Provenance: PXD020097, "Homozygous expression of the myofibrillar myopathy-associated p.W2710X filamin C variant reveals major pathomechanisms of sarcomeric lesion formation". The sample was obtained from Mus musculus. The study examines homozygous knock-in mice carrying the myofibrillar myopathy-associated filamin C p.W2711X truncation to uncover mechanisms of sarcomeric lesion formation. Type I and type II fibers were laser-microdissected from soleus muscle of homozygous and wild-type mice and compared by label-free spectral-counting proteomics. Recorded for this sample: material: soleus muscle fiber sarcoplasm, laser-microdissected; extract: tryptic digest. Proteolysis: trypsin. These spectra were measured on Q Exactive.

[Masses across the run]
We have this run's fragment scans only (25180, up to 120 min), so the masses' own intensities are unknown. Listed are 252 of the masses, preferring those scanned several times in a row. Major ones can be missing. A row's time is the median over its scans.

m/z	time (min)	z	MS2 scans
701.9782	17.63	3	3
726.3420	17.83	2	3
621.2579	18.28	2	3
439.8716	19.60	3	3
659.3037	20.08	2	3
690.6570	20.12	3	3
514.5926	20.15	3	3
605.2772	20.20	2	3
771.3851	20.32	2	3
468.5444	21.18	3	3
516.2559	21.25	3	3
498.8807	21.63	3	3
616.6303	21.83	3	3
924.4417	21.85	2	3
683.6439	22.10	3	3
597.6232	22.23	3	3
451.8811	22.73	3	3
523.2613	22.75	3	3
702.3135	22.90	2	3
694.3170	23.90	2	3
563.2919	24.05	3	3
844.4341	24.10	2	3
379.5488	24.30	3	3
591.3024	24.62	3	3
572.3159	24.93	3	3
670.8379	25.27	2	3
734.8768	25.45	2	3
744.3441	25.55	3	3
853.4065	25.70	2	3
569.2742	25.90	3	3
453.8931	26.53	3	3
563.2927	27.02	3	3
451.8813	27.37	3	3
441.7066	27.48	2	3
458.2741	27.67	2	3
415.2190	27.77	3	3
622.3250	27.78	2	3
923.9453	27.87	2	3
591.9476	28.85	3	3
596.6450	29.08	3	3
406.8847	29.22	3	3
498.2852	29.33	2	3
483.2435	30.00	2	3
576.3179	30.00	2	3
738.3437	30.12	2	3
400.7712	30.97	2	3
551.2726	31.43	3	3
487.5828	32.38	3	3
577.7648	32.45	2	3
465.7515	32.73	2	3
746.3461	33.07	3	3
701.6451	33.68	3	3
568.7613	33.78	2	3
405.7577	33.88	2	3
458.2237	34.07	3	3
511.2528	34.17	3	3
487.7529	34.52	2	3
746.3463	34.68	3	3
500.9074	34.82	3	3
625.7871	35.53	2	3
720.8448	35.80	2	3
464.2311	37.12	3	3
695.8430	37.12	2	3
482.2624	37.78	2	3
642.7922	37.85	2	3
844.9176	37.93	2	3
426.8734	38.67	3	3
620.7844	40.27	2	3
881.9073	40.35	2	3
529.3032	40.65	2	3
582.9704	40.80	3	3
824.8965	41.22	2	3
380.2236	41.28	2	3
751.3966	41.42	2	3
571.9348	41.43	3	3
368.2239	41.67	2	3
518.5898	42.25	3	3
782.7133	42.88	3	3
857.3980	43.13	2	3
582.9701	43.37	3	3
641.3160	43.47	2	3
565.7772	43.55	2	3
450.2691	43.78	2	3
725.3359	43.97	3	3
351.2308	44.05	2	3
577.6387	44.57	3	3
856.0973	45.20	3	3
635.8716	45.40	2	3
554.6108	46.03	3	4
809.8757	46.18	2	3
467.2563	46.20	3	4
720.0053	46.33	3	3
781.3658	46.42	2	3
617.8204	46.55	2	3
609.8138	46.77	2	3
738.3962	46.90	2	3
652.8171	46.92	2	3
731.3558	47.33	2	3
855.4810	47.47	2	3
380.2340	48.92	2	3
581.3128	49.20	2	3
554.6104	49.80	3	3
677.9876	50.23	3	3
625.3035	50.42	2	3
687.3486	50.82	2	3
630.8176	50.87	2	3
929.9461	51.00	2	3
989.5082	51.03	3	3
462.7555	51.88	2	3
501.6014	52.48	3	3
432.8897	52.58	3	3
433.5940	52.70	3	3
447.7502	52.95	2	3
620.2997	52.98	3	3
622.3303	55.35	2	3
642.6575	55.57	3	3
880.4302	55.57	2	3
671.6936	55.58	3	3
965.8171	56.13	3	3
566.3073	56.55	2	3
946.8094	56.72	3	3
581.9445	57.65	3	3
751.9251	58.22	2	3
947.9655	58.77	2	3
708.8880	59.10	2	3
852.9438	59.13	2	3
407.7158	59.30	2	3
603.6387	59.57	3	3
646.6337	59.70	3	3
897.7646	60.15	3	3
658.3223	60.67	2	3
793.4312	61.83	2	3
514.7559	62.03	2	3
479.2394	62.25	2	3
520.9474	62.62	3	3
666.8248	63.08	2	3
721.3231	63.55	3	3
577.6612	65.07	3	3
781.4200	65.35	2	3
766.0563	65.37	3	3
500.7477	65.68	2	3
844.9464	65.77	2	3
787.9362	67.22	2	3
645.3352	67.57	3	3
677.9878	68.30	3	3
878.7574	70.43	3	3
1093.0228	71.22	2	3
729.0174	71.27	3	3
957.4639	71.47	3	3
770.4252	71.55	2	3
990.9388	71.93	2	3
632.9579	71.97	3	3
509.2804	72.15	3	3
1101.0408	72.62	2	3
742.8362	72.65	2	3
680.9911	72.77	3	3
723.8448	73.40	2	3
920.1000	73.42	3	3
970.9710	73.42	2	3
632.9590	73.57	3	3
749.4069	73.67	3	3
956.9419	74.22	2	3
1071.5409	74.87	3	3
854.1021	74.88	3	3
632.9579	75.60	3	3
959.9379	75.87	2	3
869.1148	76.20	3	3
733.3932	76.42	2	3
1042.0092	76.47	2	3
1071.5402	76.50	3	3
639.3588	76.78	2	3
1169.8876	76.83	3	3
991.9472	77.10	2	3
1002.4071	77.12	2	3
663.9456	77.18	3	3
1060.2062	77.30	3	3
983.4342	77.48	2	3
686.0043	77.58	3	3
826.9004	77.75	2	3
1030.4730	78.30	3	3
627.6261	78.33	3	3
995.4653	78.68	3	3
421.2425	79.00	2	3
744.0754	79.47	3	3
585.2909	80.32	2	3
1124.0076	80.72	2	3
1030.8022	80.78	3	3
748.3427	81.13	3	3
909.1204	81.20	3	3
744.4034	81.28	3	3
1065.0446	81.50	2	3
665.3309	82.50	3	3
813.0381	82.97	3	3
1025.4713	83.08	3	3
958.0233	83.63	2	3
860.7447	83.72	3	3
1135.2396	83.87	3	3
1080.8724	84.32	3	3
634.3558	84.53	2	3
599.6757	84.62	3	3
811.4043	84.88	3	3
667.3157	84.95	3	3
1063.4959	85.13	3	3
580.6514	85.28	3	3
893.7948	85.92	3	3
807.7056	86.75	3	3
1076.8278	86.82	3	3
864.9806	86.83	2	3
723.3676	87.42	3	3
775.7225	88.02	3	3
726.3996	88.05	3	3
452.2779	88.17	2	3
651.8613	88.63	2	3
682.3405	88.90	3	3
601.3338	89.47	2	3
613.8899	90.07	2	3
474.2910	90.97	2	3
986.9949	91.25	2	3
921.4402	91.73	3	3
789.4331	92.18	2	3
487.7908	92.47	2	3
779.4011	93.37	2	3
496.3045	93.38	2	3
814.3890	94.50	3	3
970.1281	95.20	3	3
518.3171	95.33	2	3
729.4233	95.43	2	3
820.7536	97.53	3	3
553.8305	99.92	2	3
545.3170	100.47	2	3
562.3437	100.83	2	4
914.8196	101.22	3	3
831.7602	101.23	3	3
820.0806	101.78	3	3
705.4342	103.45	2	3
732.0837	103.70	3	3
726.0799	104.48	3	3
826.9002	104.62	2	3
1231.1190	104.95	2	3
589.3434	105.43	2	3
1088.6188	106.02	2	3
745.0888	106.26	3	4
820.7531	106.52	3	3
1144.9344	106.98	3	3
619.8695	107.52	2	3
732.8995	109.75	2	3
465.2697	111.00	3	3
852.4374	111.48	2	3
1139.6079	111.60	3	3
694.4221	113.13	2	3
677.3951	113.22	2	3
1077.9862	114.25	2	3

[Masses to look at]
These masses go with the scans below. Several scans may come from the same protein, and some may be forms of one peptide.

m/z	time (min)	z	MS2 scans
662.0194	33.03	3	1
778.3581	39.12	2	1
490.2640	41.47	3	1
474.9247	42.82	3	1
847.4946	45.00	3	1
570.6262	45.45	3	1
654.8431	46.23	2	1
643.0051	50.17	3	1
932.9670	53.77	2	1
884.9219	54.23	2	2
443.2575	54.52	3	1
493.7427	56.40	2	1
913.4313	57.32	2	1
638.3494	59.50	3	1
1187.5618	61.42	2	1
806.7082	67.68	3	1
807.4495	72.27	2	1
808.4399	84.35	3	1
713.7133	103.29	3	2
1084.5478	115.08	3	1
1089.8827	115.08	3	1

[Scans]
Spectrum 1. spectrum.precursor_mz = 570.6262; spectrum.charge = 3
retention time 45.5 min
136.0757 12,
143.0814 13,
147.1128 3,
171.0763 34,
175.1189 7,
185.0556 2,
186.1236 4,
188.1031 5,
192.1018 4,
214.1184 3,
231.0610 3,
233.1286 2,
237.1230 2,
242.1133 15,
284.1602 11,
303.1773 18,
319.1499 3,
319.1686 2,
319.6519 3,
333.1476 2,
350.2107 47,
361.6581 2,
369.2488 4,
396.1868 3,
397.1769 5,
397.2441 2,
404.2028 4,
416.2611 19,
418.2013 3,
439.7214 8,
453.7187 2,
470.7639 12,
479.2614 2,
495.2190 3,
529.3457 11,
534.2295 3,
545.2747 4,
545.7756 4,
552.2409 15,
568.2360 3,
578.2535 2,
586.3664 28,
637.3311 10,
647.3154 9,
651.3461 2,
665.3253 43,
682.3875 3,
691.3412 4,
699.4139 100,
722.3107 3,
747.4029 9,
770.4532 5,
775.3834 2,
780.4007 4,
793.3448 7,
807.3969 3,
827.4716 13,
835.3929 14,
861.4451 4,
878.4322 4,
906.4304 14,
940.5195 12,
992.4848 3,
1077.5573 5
Best hit: unknown

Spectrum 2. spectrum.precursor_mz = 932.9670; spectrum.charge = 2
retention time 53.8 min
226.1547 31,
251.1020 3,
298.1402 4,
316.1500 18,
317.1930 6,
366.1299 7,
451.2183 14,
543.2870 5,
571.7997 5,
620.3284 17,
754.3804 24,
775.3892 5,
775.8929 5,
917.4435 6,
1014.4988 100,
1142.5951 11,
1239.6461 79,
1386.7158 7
Best hit: LSDYFPKPYPNPEAAR
Confidence: 0.99
Annotated peaks: y3 = 317.1930 | y5 = 543.2870 | y7 = 754.3804 | y8 = 917.4435 | y9 = 1014.4988 | y10 = 1142.5951 | y10 2+ = 571.7997 | y11 = 1239.6461 | y11 2+ = 620.3284 | y12 = 1386.7158 | y13 2+ = 775.3892 | b3 = 316.1500 | b3-H2O = 298.1402 | internal PK = 226.1547 | internal SDY = 366.1299 | y13 2+ iso1 = 775.8929

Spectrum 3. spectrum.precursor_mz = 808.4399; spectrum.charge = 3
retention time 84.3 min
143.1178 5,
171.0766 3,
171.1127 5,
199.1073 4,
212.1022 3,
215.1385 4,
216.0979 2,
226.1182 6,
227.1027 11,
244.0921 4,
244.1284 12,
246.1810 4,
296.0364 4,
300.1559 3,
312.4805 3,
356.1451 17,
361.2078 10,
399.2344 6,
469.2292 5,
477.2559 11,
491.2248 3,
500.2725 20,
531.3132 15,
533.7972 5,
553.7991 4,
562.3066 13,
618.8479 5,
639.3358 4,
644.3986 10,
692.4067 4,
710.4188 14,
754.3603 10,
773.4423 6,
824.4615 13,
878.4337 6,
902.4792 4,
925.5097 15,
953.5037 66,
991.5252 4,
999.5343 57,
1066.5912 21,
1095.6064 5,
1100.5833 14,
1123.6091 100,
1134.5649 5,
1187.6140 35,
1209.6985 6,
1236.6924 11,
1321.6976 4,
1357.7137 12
Best hit: no confident match

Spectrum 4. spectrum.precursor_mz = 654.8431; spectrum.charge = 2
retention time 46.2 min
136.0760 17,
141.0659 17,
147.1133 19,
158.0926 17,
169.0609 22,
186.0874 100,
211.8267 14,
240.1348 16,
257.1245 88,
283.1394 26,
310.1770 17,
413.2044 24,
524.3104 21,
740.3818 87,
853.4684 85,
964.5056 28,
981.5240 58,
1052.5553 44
Best hit: ANAAQLSETLYK
Confidence: 0.99
Annotated peaks: y1 = 147.1133 | y2 = 310.1770 | y4 = 524.3104 | y6 = 740.3818 | y7 = 853.4684 | y8 = 981.5240 | y9 = 1052.5553 | b2 = 186.0874 | b3 = 257.1245 | y8-NH3 = 964.5056 | b2-NH3 = 169.0609 | a2 = 158.0926 | Imm-Y = 136.0760

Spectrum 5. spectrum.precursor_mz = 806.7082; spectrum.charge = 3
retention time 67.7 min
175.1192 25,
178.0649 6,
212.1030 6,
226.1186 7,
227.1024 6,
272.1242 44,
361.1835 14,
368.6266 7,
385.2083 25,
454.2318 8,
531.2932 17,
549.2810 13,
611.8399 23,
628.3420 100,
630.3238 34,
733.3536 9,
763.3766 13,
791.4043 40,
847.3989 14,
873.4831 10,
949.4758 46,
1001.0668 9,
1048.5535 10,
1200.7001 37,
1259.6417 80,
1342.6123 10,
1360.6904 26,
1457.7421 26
Best hit: K(+27.99)DLYANNVM(+15.99)SGGTTMYPGIADR
Confidence: 0.30
Could also be: (+27.99)-KDLYANNVMSGGTTM(+15.99)YPGIADR, 0.05; other, 0.65
Positional isomers that this scan does not fully resolve.
Annotated peaks, taking the likeliest candidate: y1 = 175.1192 | y3 = 361.1835 | y5 = 531.2932 | y6 = 628.3420 | y7 = 791.4043 | b2 = 272.1242 | b3 = 385.2083 | b6 = 733.3536 | b7 = 847.3989 | internal PGIAD = 454.2318

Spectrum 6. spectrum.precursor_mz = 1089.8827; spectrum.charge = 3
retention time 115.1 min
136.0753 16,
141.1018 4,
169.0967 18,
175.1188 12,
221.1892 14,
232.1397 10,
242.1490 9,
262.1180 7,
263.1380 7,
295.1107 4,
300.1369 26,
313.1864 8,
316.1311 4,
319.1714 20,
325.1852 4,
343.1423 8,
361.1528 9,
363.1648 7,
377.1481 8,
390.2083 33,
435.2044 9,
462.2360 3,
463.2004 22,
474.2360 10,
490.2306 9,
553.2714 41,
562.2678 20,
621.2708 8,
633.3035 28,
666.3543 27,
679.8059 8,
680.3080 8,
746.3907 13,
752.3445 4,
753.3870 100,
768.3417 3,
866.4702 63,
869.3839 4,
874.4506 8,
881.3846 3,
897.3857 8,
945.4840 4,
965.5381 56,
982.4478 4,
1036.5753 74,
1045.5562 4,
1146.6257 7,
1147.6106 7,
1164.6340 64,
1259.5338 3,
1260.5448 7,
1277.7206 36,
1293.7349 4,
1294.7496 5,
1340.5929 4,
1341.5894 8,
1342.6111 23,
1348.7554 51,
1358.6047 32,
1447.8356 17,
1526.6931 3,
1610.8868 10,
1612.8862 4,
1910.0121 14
Best hit: MTQIM(+15.99)FETFNVPAMYVAIQAVLSLYASGR
Confidence: 0.98
Annotated peaks: y1 = 175.1188 | y2 = 232.1397 | y3 = 319.1714 | y4 = 390.2083 | y5 = 553.2714 | y6 = 666.3543 | y7 = 753.3870 | y8 = 866.4702 | y9 = 965.5381 | y10 = 1036.5753 | y11 = 1164.6340 | y12 = 1277.7206 | y13 = 1348.7554 | y15 = 1610.8868 | y18 = 1910.0121 | b3 = 361.1528 | b4 = 474.2360 | b5 = 621.2708 | b6 = 768.3417 | b7 = 897.3857 | b10 = 1259.5338 | b11 = 1358.6047 | b13 = 1526.6931 | y11-H2O = 1146.6257 | y11-NH3 = 1147.6106 | b3-H2O = 343.1423 | b11-H2O = 1340.5929 | b11-NH3 = 1341.5894 | a7 = 869.3839 | internal PA-CO = 141.1018 | internal PA = 169.0967 | internal QI = 242.1490 | internal FN = 262.1180 | internal YV = 263.1380 | internal M(+15.99)F = 295.1107 | internal PAM = 300.1369 | internal AIQ = 313.1864 | internal TFN = 363.1648 | internal TFNV = 462.2360 | internal PAMY = 463.2004 | internal TQIM(+15.99) = 490.2306 | internal PAMYV = 562.2678 | internal PAMYVA = 633.3035 | Imm-Y = 136.0753

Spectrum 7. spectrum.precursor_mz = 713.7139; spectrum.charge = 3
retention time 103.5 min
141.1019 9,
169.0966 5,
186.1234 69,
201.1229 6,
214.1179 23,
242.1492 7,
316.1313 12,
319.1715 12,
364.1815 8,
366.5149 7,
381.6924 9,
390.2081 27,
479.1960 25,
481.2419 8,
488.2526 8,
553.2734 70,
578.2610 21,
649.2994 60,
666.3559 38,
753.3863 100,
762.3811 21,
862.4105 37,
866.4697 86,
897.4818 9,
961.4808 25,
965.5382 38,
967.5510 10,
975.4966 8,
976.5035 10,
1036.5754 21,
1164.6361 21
Relative to scan 6, the neutral mass is about 1128.51 Da lighter. Recurring here: scan 6's y4, y5, y6, y7, y8, y9, y10 and y11.
Best hit: NVPAM(+15.99)YVAIQAVLSLYASGR
Confidence: 0.65
Could also be: NVP(+15.99)AMYVAIQAVLSLYASGR, 0.30
Positional isomers that this scan does not fully resolve.
Annotated peaks, taking the likeliest candidate: y3 = 319.1715 | y4 = 390.2081 | y5 = 553.2734 | y6 = 666.3559 | y7 = 753.3863 | y8 = 866.4697 | y9 = 965.5382 | y10 = 1036.5754 | y11 = 1164.6361 | b2 = 214.1179 | b8 = 862.4105 | b9 = 975.4966 | a2 = 186.1234 | internal PA-CO = 141.1019 | internal PA = 169.0966 | internal LS = 201.1229 | internal IQ = 242.1492 | internal PAM(+15.99) = 316.1313 | internal PAM(+15.99)Y = 479.1960 | internal PAM(+15.99)YV = 578.2610 | internal PAM(+15.99)YVA = 649.2994 | b9 iso1 = 976.5035

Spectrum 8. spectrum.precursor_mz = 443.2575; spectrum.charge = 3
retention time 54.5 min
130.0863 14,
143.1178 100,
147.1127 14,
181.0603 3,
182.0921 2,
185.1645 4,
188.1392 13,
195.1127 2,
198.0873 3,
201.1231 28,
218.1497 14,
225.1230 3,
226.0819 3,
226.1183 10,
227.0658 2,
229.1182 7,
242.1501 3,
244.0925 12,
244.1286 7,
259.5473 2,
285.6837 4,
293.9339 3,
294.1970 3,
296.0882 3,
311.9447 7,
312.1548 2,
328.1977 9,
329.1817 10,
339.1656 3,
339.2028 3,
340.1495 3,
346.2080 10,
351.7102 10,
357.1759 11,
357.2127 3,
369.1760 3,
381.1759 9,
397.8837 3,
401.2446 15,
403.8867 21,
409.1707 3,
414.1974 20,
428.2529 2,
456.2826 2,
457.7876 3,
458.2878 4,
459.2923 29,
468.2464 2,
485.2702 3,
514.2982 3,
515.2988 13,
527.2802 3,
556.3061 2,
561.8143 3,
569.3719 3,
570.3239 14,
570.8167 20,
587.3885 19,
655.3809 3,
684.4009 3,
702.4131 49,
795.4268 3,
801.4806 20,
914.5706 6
Best hit: no peptide assigned

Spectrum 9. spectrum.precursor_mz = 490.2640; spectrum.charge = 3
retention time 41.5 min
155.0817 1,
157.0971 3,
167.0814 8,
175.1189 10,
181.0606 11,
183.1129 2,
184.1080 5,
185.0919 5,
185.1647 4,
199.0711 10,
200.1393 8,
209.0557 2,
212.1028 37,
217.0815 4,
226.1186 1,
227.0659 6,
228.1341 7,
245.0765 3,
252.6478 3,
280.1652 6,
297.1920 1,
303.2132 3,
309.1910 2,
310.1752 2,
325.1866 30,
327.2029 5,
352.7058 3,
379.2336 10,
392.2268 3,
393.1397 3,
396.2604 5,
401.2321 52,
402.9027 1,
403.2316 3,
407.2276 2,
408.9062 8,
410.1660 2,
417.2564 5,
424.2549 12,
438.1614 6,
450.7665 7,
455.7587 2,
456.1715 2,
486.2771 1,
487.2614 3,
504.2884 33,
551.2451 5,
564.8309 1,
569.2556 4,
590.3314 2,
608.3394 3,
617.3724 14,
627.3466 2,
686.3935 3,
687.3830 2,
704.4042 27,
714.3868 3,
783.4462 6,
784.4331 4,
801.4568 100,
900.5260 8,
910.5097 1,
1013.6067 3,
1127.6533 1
Best hit: EDPNLVPSISNKR
Confidence: 0.99
Annotated peaks: y1 = 175.1189 | y2 = 303.2132 | y3 = 417.2564 | y4 = 504.2884 | y4 2+ = 252.6478 | y5 = 617.3724 | y5 2+ = 309.1910 | y6 = 704.4042 | y6 2+ = 352.7058 | y7 = 801.4568 | y7 2+ = 401.2321 | y8 = 900.5260 | y8 2+ = 450.7665 | y9 = 1013.6067 | y10 = 1127.6533 | y11 3+ = 408.9062 | b2 = 245.0765 | b4 = 456.1715 | b5 = 569.2556 | y4-H2O = 486.2771 | y4-NH3 = 487.2614 | y6-H2O = 686.3935 | y6-NH3 = 687.3830 | y7-H2O = 783.4462 | y7-NH3 = 784.4331 | y7-H2O 2+ = 392.2268 | b2-H2O = 227.0659 | b4-H2O = 438.1614 | b5-H2O = 551.2451 | a2 = 217.0815 | internal PS-CO = 157.0971 | internal PS-H2O = 167.0814 | internal PN-CO = 184.1080 | internal PS = 185.0919 | internal NL-CO = 200.1393 | internal PN = 212.1028 | internal NL = 228.1341 | internal PNL = 325.1866 | internal NLV = 327.2029 | internal PNLV = 424.2549 | internal PNLVPS = 608.3394 | internal PSISNK = 627.3466

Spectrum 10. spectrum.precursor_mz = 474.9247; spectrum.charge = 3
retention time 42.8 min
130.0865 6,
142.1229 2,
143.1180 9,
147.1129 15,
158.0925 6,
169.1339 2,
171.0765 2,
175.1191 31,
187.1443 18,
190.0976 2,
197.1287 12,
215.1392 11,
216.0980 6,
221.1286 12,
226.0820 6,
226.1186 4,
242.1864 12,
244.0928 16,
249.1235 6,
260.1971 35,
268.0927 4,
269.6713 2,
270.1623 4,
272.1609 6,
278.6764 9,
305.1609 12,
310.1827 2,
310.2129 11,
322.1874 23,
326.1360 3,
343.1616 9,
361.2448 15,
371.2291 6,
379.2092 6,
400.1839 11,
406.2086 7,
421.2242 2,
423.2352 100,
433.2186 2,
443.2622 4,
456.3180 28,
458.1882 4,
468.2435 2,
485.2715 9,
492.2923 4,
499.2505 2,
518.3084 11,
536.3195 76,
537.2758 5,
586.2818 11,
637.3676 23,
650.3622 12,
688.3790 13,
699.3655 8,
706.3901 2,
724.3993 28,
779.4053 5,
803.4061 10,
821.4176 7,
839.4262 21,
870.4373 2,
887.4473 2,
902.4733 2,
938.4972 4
Best hit: IKNEVDSTLTFR
Confidence: 0.99
Annotated peaks: y1 = 175.1191 | y2 = 322.1874 | y3 = 423.2352 | y4 = 536.3195 | y5 = 637.3676 | y6 = 724.3993 | y7 = 839.4262 | y8 = 938.4972 | b2 = 242.1864 | b4 = 485.2715 | b6 = 699.3655 | b8 = 887.4473 | y1-NH3 = 158.0925 | y2-NH3 = 305.1609 | y3-NH3 = 406.2086 | y4-H2O = 518.3084 | y5-H2O 2+ = 310.1827 | y6-H2O = 706.3901 | y7-H2O = 821.4176 | b4-NH3 = 468.2435 | internal TL-CO = 187.1443 | internal TL-H2O = 197.1287 | internal TL = 215.1392 | internal NE-CO = 216.0980 | internal TF-CO = 221.1286 | internal NE-H2O = 226.0820 | internal NE = 244.0928 | internal TF = 249.1235 | internal NEV = 343.1616 | internal NEVD = 458.1882

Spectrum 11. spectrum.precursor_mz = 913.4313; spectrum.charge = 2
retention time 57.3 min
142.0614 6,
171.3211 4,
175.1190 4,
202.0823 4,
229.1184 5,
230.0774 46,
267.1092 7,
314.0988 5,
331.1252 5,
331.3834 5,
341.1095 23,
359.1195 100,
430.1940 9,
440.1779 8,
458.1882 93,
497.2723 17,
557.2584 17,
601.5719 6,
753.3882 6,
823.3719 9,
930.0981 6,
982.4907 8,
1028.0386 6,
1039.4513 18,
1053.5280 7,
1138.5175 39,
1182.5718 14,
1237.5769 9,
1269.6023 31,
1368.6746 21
Best hit: (+57.02)-DGEVVSEATQQQHEVL
Confidence: 0.70
Could also be: other, 0.30
Annotated peaks: y4 = 497.2723 | y6 = 753.3882 | y8 = 982.4907 | y9 = 1053.5280 | y10 = 1182.5718 | y11 = 1269.6023 | y12 = 1368.6746 | b2 = 230.0774 | b3 = 359.1195 | b4 = 458.1882 | b5 = 557.2584 | b3-H2O = 341.1095 | b4-H2O = 440.1779 | a2 = 202.0823 | a3 = 331.1252 | a4 = 430.1940 | internal EV = 229.1184 | internal HE = 267.1092

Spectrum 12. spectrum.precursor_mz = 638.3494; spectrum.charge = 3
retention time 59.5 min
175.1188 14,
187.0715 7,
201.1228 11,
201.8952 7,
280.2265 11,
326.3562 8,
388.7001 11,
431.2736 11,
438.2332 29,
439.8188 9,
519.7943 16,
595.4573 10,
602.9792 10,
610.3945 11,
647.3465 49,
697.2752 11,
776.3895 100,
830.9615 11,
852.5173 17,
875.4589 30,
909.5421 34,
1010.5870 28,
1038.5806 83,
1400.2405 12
Best hit: GSSGLFRAVSAFGVVGFVR
Confidence: 0.60
Could also be: other, 0.40
Annotated peaks: y1 = 175.1188 | y10 = 1038.5806 | y10 2+ = 519.7943 | b8 = 776.3895 | b8 2+ = 388.7001 | b9 = 875.4589 | b9 2+ = 438.2332

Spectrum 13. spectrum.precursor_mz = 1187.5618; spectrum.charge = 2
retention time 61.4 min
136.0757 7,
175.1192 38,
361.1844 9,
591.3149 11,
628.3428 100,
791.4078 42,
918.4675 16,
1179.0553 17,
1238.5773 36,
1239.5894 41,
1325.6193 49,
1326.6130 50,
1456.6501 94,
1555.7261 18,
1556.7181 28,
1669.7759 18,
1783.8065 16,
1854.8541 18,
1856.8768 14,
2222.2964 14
Best hit: KDLYANNVMSGGTTMYPGIADR
Confidence: 0.99
Annotated peaks: y1 = 175.1192 | y3 = 361.1844 | y6 = 628.3428 | y7 = 791.4078 | y12 = 1238.5773 | y13 = 1325.6193 | y14 = 1456.6501 | y15 = 1555.7261 | y16 = 1669.7759 | y17 = 1783.8065 | y18 = 1854.8541 | b5 = 591.3149 | b8 = 918.4675 | precursor-NH3 2+ = 1179.0553 | Imm-Y = 136.0757 | y12 iso1 = 1239.5894 | y13 iso1 = 1326.6130 | y15 iso1 = 1556.7181

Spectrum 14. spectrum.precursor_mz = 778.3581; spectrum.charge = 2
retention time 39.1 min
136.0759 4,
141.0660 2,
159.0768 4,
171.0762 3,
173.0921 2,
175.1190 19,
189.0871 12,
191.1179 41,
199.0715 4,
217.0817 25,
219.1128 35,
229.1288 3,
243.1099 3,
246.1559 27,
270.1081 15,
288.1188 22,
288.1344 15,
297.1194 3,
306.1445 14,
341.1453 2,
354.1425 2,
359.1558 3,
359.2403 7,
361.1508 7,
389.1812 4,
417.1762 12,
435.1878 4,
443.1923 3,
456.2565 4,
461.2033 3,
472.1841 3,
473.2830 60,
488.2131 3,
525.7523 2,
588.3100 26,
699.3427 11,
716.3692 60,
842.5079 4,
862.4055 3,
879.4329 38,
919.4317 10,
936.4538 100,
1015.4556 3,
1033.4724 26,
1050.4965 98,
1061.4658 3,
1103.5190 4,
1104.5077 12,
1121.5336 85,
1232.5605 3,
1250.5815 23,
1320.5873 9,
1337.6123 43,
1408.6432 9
Best hit: FASEANGYQDNIAR
Confidence: 0.99
Annotated peaks: y1 = 175.1190 | y2 = 246.1559 | y3 = 359.2403 | y4 = 473.2830 | y5 = 588.3100 | y6 = 716.3692 | y7 = 879.4329 | y8 = 936.4538 | y9 = 1050.4965 | y9 2+ = 525.7523 | y10 = 1121.5336 | y11 = 1250.5815 | y12 = 1337.6123 | y13 = 1408.6432 | b2 = 219.1128 | b3 = 306.1445 | b4 = 435.1878 | y2-NH3 = 229.1288 | y4-NH3 = 456.2565 | y6-NH3 = 699.3427 | y7-NH3 = 862.4055 | y8-NH3 = 919.4317 | y9-NH3 = 1033.4724 | y10-H2O = 1103.5190 | y10-NH3 = 1104.5077 | y11-H2O = 1232.5605 | y12-NH3 = 1320.5873 | b3-H2O = 288.1344 | b4-H2O = 417.1762 | b5-H2O = 488.2131 | a2 = 191.1179 | internal AS-H2O = 141.0660 | internal AS = 159.0768 | internal SE-CO = 189.0871 | internal SE-H2O = 199.0715 | internal SE = 217.0817 | internal ANG = 243.1099 | internal ASE-H2O = 270.1081 | internal ASE = 288.1188 | internal ASEA = 359.1558 | Imm-Y = 136.0759

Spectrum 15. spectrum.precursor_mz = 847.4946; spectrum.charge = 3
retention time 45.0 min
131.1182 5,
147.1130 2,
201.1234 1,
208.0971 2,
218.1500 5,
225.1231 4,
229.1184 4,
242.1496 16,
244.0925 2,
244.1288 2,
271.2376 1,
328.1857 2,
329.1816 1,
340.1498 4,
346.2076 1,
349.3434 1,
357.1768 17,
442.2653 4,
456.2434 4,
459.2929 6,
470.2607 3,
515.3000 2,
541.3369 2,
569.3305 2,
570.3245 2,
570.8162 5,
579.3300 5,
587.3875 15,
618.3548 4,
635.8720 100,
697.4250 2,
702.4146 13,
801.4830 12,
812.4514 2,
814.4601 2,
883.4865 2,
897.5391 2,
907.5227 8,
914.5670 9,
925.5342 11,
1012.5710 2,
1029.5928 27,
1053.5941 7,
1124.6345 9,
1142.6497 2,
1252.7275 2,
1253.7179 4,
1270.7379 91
Best hit: IRPPALRPPGQSPPPALRAAPGAPR
Confidence: 0.40
Could also be: other, 0.60
Annotated peaks: b12 = 1270.7379 | b12 2+ = 635.8720 | b12-H2O = 1252.7275 | b12-NH3 = 1253.7179

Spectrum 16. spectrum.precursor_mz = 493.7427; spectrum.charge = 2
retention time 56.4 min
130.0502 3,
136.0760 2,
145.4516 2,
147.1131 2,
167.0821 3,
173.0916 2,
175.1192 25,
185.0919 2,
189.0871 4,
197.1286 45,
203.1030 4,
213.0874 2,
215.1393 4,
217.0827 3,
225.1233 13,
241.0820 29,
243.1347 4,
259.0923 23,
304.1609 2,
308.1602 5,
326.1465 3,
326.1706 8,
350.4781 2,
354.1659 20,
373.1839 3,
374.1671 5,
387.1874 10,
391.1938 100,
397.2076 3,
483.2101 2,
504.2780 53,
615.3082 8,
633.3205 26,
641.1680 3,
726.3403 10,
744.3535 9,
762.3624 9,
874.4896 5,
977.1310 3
Best hit: (-17.03)-QELEELSR
Confidence: 0.35
Could also be: (-17.03)-QELELESR, 0.25; other, 0.40
These differ by one swap of neighbours.
Annotated peaks, taking the likeliest candidate: y1 = 175.1192 | y4 = 504.2780 | y5 = 633.3205 | b2 = 241.0820 | b3 = 354.1659 | b4 = 483.2101 | y5-H2O = 615.3082 | y5-H2O 2+ = 308.1602 | a2 = 213.0874 | a3 = 326.1706

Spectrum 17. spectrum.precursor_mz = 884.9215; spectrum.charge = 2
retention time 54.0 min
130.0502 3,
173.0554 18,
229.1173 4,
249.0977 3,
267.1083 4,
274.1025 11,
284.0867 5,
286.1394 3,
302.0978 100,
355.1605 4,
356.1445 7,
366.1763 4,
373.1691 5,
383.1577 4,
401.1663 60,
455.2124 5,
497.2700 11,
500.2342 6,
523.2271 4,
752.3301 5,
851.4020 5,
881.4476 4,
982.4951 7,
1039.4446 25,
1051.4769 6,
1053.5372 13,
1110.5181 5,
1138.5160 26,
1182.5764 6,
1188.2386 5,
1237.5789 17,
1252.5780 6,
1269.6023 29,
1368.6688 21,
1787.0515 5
Best hit: DGEVVSEATQQQHEVL
Confidence: 0.99
Annotated peaks: y4 = 497.2700 | y7 = 881.4476 | y8 = 982.4951 | y9 = 1053.5372 | y10 = 1182.5764 | y11 = 1269.6023 | y12 = 1368.6688 | b2 = 173.0554 | b3 = 302.0978 | b4 = 401.1663 | b5 = 500.2342 | y11-NH3 = 1252.5780 | b3-H2O = 284.0867 | b4-H2O = 383.1577 | a3 = 274.1025 | a4 = 373.1691 | internal EV = 229.1173 | internal HE-H2O = 249.0977 | internal HE = 267.1083 | internal GEV = 286.1394 | internal HEV = 366.1763 | internal QQHE = 523.2271

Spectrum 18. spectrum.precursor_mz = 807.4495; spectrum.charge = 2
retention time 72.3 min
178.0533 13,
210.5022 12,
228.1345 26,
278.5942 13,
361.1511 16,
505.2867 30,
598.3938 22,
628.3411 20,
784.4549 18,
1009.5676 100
Best hit: LNYTLPQDAPQLLK
Confidence: 0.90
Annotated peaks: y5 = 598.3938 | y7 = 784.4549 | y9 = 1009.5676 | y9 2+ = 505.2867 | b2 = 228.1345

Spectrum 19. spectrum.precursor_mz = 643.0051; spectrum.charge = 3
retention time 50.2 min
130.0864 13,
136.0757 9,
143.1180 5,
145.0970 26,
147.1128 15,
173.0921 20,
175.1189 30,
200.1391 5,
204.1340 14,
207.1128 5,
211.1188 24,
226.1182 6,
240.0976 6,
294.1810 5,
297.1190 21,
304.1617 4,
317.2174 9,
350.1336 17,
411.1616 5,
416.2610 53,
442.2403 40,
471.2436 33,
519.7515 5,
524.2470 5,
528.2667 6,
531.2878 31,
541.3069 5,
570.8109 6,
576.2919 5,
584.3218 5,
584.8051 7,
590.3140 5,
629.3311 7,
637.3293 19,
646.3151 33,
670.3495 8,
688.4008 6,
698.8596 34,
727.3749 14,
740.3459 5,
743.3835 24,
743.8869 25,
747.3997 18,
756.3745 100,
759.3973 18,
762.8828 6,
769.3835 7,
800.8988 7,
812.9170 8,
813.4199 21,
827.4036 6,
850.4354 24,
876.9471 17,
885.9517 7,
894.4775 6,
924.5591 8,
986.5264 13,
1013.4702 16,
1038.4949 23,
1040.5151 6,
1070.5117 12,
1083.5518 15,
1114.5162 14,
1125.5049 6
Best hit: ARVDVERDNLIDDLQR
Confidence: 0.99
Annotated peaks: y1 = 175.1189 | y3 = 416.2610 | y4 = 531.2878 | y5 = 646.3151 | y6 = 759.3973 | y8 = 986.5264 | y10 2+ = 629.3311 | y12 2+ = 743.3835 | y13 2+ = 800.8988 | y14 2+ = 850.4354 | b4 = 442.2403 | b5 = 541.3069 | b6 = 670.3495 | b8 2+ = 471.2436 | b9 2+ = 528.2667 | b10 2+ = 584.8051 | b12 2+ = 698.8596 | b13 2+ = 756.3745 | b14 2+ = 812.9170 | b15 2+ = 876.9471 | b2-NH3 = 211.1188 | b9-NH3 = 1038.4949 | b9-NH3 2+ = 519.7515 | b10-NH3 2+ = 576.2919 | precursor-NH3 3+ = 637.3293 | y12 2+ iso1 = 743.8869

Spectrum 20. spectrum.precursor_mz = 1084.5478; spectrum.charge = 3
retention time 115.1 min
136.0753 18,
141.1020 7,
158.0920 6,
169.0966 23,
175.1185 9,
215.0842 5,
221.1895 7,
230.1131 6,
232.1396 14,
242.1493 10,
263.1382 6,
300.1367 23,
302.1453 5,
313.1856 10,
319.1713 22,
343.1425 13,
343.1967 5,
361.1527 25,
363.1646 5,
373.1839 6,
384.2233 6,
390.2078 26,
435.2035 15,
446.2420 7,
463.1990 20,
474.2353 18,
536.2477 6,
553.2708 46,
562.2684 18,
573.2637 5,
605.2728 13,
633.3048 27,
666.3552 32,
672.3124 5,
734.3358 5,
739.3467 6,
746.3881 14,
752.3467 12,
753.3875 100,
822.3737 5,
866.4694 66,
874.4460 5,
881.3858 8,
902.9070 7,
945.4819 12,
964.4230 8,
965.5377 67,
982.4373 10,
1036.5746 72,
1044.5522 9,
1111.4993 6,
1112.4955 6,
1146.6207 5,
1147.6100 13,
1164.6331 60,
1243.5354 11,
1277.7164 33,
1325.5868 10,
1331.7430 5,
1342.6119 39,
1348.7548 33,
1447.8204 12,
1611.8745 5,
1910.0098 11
Compared with scan 6, the neutral mass is about 16.00 Da lighter. The peaks in common include scan 6's y7, y8, y9, y10, y11, y12, y13 and y18. Shifted by that mass: that scan's b5 to 605.2728, b6 to 752.3467, b7 to 881.3858, b10 to 1243.5354, b11 to 1342.6119.
Best hit: MTQIMFETFNVPAMYVAIQAVLSLYASGR
Confidence: 0.99
Annotated peaks: y1 = 175.1185 | y2 = 232.1396 | y3 = 319.1713 | y4 = 390.2078 | y5 = 553.2708 | y6 = 666.3552 | y7 = 753.3875 | y8 = 866.4694 | y9 = 965.5377 | y10 = 1036.5746 | y11 = 1164.6331 | y12 = 1277.7164 | y13 = 1348.7548 | y14 = 1447.8204 | y18 = 1910.0098 | b3 = 361.1527 | b4 = 474.2353 | b5 = 605.2728 | b6 = 752.3467 | b7 = 881.3858 | b8 = 982.4373 | b10 = 1243.5354 | b11 = 1342.6119 | y1-NH3 = 158.0920 | y3-NH3 = 302.1453 | y4-NH3 = 373.1839 | y5-NH3 = 536.2477 | y11-H2O = 1146.6207 | y11-NH3 = 1147.6100 | b2-H2O = 215.0842 | b3-H2O = 343.1425 | b6-H2O = 734.3358 | b8-H2O = 964.4230 | b9-H2O = 1111.4993 | b11-NH3 = 1325.5868 | a4 = 446.2420 | internal PA-CO = 141.1020 | internal PA = 169.0966 | internal TQ = 230.1131 | internal QI = 242.1493 | internal YV = 263.1382 | internal PAM = 300.1367 | internal AIQ = 313.1856 | internal TQI = 343.1967 | internal TFN = 363.1646 | internal AIQA = 384.2233 | internal PAMY = 463.1990 | internal PAMYV = 562.2684 | internal PAMYVA = 633.3048 | Imm-Y = 136.0753 | b9-H2O iso1 = 1112.4955

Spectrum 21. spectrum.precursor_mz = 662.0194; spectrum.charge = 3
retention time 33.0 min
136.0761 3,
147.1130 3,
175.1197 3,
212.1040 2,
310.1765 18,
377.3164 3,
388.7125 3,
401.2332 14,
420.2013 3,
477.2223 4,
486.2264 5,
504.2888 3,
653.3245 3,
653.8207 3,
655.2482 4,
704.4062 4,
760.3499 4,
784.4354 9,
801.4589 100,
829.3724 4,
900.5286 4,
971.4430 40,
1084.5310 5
Against scan 9, this peptide measures about 515.27 Da heavier. Recurring here: that scan's y1, y4, y6, y7, y7 2+ and y8. Moved by the same mass: scan 9's b2 to 760.3499 (b8 here), b4 to 971.4430 (b10 here), b5 to 1084.5310 (b11 here).
Best hit: AASGTKEDPNLVPSISNKR
Confidence: 0.90
Annotated peaks: y1 = 175.1197 | y4 = 504.2888 | y6 = 704.4062 | y7 = 801.4589 | y7 2+ = 401.2332 | y8 = 900.5286 | b8 = 760.3499 | b10 = 971.4430 | b10 2+ = 486.2264 | b11 = 1084.5310 | y7-NH3 = 784.4354 | b3-H2O = 212.1040 | b9-H2O 2+ = 420.2013 | b10-H2O 2+ = 477.2223

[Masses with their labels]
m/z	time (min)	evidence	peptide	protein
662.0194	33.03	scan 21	AASGTKEDPNLVPSISNKR	Cox5b
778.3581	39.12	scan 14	FASEANGYQDNIAR	Des
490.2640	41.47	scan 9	EDPNLVPSISNKR	Cox5b
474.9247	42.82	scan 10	IKNEVDSTLTFR	Sdhb
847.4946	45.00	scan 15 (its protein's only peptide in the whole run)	IRPPALRPPGQSPPPALRAAPGAPR (only a guess)	Uncharacterized protein (Q3UHB9), if the peptide is right (rests on one peptide)
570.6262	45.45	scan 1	unknown	-
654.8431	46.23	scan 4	ANAAQLSETLYK	Nrap
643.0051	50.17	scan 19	ARVDVERDNLIDDLQR	Des
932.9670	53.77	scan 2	LSDYFPKPYPNPEAAR	Cyc1
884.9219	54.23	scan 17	DGEVVSEATQQQHEVL	Des
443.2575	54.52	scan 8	unknown	-
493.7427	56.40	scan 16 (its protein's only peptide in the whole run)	(-17.03)-QELEELSR (only a guess)	Orai3 (or a close relative), if the peptide is right (rests on one peptide)
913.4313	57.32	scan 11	(+57.02)-DGEVVSEATQQQHEVL (uncertain)	Des, if the peptide is right
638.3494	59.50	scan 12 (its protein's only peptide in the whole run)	GSSGLFRAVSAFGVVGFVR (uncertain)	Fig4, if the peptide is right (rests on one peptide)
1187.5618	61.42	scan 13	KDLYANNVMSGGTTMYPGIADR	Acta1
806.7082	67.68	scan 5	K(+27.99)DLYANNVM(+15.99)SGGTTMYPGIADR (only a guess)	Acta1, if the peptide is right
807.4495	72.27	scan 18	LNYTLPQDAPQLLK	Nrap
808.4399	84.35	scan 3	unknown	-
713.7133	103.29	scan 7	NVPAM(+15.99)YVAIQAVLSLYASGR (site uncertain)	Acta1 (or a close relative)
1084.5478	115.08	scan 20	MTQIMFETFNVPAMYVAIQAVLSLYASGR	Acta1 (or a close relative)
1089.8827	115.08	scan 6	MTQIM(+15.99)FETFNVPAMYVAIQAVLSLYASGR	Acta1 (or a close relative)

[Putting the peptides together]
- Scans 4 and 18: 2 peptides of Nebulin-related-anchoring protein (Nrap, Q80XB4). These scans cover residues 518-531 and 773-784 of its 1728 residues.
- Scans 6, 7, 13 and 20: 3 peptides of Actin, alpha skeletal muscle (Acta1, P68134). These scans cover residues 121-149 and 293-314 of its 377 residues. 2 of the peptides could also come from a close relative. Scan 5 may belong here too.
- Scans 9 and 21: 2 peptides of Cytochrome c oxidase subunit 5B, mitochondrial (Cox5b, P19536). These scans cover residues 68-86 of its 128 residues.
- Scans 14, 17 and 19: 3 peptides of Desmin (Des, P31001). These scans cover residues 173-188, 355-368 and 454-469 of its 469 residues. Scan 11 may belong here too.